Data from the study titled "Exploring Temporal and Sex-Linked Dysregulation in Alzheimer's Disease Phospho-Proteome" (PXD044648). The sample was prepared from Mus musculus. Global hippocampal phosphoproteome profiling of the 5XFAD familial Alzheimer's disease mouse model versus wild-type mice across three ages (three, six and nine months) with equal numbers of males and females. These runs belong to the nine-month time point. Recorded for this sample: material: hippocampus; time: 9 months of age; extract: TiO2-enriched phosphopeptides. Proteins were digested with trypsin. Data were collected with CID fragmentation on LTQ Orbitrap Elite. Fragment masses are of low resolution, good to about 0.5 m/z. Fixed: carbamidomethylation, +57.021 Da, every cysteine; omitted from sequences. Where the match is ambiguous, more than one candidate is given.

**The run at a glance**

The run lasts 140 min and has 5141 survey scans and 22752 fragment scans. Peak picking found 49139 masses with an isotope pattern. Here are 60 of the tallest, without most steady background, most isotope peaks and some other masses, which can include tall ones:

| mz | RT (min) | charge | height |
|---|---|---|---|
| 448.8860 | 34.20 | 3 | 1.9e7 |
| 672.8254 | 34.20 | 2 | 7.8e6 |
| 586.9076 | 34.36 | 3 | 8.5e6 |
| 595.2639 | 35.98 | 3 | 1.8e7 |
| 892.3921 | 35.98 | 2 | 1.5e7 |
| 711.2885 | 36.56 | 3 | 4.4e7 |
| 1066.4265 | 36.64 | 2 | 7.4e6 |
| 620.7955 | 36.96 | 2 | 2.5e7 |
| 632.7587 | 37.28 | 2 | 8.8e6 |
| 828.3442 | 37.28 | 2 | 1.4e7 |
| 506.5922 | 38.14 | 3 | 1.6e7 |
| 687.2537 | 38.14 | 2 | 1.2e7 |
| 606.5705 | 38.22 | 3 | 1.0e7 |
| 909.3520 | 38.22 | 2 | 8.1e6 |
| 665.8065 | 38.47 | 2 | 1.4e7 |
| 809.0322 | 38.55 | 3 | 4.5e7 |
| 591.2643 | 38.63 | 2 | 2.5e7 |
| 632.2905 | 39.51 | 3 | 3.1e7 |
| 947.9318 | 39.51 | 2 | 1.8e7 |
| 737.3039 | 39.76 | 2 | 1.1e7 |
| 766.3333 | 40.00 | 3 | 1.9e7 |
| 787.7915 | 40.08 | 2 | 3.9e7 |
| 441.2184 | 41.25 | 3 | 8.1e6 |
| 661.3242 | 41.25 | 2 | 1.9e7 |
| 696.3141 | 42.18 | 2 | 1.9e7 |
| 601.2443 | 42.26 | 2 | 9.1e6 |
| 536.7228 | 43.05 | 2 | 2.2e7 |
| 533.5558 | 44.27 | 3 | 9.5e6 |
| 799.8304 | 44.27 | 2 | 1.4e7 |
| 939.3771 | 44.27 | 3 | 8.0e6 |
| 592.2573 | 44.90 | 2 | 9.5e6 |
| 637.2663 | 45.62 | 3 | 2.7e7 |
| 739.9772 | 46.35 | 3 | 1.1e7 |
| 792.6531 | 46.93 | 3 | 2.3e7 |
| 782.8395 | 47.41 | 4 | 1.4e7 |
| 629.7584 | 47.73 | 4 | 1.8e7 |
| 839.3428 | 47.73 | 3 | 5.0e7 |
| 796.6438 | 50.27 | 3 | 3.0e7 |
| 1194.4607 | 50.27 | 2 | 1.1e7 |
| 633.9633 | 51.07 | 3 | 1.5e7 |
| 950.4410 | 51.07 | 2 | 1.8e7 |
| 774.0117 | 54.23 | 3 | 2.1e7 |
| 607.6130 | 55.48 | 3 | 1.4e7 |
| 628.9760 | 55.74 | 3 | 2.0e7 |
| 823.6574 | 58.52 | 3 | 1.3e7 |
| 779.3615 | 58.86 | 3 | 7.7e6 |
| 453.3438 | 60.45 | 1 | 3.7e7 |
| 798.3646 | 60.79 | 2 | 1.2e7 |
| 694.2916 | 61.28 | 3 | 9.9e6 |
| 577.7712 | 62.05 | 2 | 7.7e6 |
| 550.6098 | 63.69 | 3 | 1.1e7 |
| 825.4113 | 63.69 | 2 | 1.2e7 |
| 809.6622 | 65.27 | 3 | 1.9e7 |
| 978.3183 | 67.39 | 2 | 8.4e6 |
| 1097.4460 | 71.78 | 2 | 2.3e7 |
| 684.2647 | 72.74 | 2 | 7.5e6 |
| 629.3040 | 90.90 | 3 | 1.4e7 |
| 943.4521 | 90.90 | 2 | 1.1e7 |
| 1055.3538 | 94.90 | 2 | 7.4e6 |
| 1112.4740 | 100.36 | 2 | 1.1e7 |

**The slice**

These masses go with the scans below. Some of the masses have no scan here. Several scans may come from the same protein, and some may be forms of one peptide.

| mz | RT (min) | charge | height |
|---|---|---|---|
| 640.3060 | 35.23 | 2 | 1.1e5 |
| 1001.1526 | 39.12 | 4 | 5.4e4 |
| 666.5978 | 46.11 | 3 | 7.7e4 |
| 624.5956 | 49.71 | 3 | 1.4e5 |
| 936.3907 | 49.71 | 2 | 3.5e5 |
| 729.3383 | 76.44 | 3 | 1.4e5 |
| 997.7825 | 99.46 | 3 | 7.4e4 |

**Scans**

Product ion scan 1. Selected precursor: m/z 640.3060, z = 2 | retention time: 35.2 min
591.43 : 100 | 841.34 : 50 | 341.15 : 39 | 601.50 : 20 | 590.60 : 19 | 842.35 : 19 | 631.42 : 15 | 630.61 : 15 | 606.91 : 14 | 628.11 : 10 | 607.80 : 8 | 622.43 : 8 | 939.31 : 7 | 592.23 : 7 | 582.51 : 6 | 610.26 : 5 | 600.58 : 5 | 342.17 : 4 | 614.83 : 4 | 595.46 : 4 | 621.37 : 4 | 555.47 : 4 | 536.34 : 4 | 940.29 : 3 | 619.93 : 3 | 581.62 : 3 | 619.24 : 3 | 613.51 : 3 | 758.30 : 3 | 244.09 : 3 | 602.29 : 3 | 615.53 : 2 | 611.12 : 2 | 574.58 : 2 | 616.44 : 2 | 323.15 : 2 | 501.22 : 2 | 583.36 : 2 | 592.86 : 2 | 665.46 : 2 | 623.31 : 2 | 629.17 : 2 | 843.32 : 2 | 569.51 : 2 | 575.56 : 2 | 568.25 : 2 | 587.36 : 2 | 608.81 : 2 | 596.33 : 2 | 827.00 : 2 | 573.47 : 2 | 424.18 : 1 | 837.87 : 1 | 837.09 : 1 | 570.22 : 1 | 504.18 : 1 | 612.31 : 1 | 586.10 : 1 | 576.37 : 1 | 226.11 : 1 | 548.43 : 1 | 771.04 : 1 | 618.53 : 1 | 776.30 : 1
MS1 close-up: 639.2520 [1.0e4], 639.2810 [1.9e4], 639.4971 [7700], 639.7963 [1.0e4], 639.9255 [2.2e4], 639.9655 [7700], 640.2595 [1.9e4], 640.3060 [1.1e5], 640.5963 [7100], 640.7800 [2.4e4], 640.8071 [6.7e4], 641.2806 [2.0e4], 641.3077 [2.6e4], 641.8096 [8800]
Call: AVNSTRET[Phospho]PPK
Match probability: 98%
Peak annotations: 244.09 is y2; 323.15 is y3-H2O; 341.15 is y3; 555.47 is y9²⁺; 591.43 is parent-H3PO4²⁺; 631.42 is parent-H2O²⁺; 758.30 is b7; 841.34 is b8-H3PO4; 842.35 is b8-H3PO4 M+1; 939.31 is b8; 940.29 is b8 M+1

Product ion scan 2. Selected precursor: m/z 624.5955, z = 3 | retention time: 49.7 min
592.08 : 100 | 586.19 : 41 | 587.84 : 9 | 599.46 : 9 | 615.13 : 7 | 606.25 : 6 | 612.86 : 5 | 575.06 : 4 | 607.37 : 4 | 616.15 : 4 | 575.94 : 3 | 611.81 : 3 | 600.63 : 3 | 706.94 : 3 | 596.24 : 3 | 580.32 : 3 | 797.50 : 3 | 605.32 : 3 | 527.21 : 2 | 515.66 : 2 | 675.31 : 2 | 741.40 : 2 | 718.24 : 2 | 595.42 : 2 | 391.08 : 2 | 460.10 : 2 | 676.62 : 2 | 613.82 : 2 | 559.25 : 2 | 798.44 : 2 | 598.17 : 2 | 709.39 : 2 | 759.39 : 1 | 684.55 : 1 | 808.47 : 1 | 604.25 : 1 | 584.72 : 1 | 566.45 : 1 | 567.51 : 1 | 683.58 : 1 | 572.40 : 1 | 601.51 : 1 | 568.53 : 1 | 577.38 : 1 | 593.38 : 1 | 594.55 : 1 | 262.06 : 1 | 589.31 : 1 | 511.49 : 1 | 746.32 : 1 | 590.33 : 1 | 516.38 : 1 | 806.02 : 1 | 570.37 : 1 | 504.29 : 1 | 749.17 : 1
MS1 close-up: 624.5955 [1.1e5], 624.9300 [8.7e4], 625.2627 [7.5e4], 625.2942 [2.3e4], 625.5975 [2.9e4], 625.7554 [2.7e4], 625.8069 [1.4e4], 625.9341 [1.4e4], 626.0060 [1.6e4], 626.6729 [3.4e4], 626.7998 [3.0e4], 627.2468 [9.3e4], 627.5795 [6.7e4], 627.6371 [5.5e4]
Call: MQAESQS[Phospho]PTNVDLEDK
Match probability: 90%
Lower-ranked matches: MQAES[Phospho]QSPTNVDLEDK, probability 5%
The site of the modification is ambiguous.
Peak annotations (best match): 515.66 is y9²⁺; 592.08 is parent-H3PO4³⁺; 599.46 is y10²⁺; 675.31 is b6; 706.94 is y12²⁺; 718.24 is y6; 741.40 is b13²⁺

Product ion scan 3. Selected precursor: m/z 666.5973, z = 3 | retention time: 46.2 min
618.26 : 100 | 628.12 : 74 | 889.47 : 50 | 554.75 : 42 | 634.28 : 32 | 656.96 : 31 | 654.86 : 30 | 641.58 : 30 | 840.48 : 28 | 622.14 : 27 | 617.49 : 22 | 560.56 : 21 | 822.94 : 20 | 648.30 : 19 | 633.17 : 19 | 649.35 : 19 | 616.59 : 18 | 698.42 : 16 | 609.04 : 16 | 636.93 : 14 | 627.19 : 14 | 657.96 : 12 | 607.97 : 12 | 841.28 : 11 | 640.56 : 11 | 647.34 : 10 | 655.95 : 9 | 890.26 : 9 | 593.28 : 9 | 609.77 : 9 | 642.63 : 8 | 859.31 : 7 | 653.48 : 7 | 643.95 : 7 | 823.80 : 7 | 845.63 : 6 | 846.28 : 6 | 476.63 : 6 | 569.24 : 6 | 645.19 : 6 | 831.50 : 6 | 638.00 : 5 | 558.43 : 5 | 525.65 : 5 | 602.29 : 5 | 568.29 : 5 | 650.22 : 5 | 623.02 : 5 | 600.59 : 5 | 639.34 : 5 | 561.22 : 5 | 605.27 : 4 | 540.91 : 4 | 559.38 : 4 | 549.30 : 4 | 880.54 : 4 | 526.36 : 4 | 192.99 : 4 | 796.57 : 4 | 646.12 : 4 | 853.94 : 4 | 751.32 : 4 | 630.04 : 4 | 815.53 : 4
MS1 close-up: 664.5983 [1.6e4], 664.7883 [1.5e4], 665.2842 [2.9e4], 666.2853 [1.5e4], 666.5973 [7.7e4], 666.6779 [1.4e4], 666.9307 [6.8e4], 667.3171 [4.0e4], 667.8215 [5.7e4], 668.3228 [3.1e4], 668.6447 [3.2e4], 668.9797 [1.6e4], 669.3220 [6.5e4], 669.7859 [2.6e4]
Call: GYSS[Phospho]QDAEEQDREFEK
Match probability: 75%
Lower-ranked matches: GYS[Phospho]SQDAEEQDREFEK, probability 15%
The site of the modification is ambiguous.
Peak annotations (best match): 540.91 is y8²⁺; 593.28 is y14³⁺; 605.27 is y9²⁺; 634.28 is parent-H3PO4³⁺; 636.93 is b11-H2O²⁺; 698.42 is y11²⁺; 840.48 is y14-H3PO4²⁺; 889.47 is y14²⁺

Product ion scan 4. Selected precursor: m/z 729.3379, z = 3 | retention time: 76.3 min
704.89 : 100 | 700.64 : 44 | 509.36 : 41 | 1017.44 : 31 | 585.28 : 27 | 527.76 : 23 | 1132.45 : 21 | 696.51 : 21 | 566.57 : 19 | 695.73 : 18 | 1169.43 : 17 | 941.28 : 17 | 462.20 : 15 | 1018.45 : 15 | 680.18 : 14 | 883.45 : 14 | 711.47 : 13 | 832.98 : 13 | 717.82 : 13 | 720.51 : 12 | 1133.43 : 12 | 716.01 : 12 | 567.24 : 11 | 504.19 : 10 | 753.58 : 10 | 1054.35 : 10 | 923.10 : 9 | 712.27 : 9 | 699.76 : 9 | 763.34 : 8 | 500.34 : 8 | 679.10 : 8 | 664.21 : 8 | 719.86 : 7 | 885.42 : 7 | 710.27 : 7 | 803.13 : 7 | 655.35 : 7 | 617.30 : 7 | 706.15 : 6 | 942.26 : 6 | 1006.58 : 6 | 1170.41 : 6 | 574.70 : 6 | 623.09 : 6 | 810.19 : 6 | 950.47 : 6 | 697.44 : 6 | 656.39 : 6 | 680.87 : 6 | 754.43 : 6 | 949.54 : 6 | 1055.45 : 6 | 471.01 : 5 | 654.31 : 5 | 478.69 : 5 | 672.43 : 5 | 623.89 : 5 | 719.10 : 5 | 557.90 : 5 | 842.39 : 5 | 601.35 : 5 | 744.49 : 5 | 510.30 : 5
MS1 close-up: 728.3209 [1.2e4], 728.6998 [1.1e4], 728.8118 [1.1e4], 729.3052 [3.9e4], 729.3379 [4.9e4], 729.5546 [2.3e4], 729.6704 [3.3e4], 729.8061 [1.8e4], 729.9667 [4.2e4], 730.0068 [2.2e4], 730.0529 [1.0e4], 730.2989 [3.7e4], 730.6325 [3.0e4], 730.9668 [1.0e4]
Call: RGS[Phospho]GDTSSLIDPDTSLSELR
Match probability: 45%
Lower-ranked matches: RGSGDTS[Phospho]SLIDPDTSLSELR, probability 20%; RGSGDT[Phospho]SSLIDPDTSLSELR, probability 15%; RGSGDTSS[Phospho]LIDPDTSLSELR, probability 15%
The site of the modification is ambiguous.
Peak annotations (best match): 478.69 is b10-H3PO4²⁺; 504.19 is y4; 509.36 is y9²⁺; 527.76 is b10²⁺; 566.57 is y10²⁺; 585.28 is b11²⁺; 617.30 is y5; 680.18 is y12²⁺; 810.19 is b8-H2O; 832.98 is b16-H2O²⁺; 885.42 is b17²⁺; 941.28 is b9; 942.26 is b9 M+1; 1017.44 is y9; 1018.45 is y9 M+1; 1054.35 is b10; 1055.45 is b10 M+1; 1132.45 is y10; 1133.43 is y10 M+1; 1169.43 is b11; 1170.41 is b11 M+1

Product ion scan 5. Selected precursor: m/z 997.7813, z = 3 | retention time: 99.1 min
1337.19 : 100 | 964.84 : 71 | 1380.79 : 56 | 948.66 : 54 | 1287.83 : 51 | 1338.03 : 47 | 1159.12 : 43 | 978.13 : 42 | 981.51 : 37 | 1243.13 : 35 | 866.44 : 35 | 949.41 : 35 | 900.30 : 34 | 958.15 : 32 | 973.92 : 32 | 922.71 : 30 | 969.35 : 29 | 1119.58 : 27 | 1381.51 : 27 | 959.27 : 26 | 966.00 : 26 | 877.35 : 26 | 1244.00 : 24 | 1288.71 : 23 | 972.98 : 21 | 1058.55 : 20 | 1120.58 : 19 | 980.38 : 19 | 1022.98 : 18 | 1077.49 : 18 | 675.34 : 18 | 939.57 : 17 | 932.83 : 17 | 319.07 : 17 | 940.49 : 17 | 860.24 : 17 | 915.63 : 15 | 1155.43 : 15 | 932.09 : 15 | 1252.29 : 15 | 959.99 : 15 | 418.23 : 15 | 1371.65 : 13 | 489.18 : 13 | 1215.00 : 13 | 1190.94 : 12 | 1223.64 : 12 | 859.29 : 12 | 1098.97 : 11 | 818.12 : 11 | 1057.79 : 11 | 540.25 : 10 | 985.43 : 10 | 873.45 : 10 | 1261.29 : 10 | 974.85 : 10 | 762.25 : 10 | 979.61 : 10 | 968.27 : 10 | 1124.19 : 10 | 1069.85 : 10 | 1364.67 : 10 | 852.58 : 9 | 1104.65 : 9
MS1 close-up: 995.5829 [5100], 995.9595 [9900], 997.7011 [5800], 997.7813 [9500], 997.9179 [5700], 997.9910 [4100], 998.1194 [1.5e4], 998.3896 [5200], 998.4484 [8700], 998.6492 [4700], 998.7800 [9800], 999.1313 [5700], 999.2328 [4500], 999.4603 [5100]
Call: LDS[Phospho]PPPSPITEASEAAEAAEADSWAVSGR
Match probability: 45%
Lower-ranked matches: LDSPPPS[Phospho]PITEASEAAEAAEADSWAVSGR, probability 40%
The site of the modification is ambiguous.
Peak annotations (best match): 319.07 is y3; 418.23 is y4; 489.18 is y5; 675.34 is y6; 762.25 is y7; 873.45 is b18-H3PO4²⁺; 877.35 is y8; 922.71 is b18²⁺; 948.66 is y9; 958.15 is b19²⁺; 964.84 is parent-H3PO4³⁺; 973.92 is b20-H3PO4²⁺; 1077.49 is y10; 1159.12 is b23²⁺; 1243.13 is b24-H2O²⁺; 1252.29 is b24²⁺; 1287.83 is b25²⁺; 1337.19 is b26²⁺; 1371.65 is b27-H2O²⁺; 1380.79 is b27²⁺

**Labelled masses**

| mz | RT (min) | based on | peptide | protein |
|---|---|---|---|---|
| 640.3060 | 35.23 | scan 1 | AVNSTRET[Phospho]PPK | Hp1bp3 |
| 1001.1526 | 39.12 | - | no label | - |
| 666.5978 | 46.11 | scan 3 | GYSS[Phospho]QDAEEQDREFEK (site uncertain) | Tnks1bp1 |
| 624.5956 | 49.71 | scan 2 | MQAESQS[Phospho]PTNVDLEDK (site uncertain) | Tnks1bp1 |
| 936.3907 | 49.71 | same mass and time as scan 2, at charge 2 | MQAESQS[Phospho]PTNVDLEDK (site uncertain) | Tnks1bp1 |
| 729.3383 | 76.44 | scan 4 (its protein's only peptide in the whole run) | RGS[Phospho]GDTSSLIDPDTSLSELR (site uncertain) | Lrrfip2 (rests on one peptide) |
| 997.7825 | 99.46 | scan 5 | LDS[Phospho]PPPSPITEASEAAEAAEADSWAVSGR (site uncertain) | Tnks1bp1 |

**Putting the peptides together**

- Scans 2, 3 and 5: 3 peptides of 182 kDa tankyrase-1-binding protein (Tnks1bp1, P58871). These scans cover residues 494-522, 909-924 and 1057-1072 of its 1720 residues.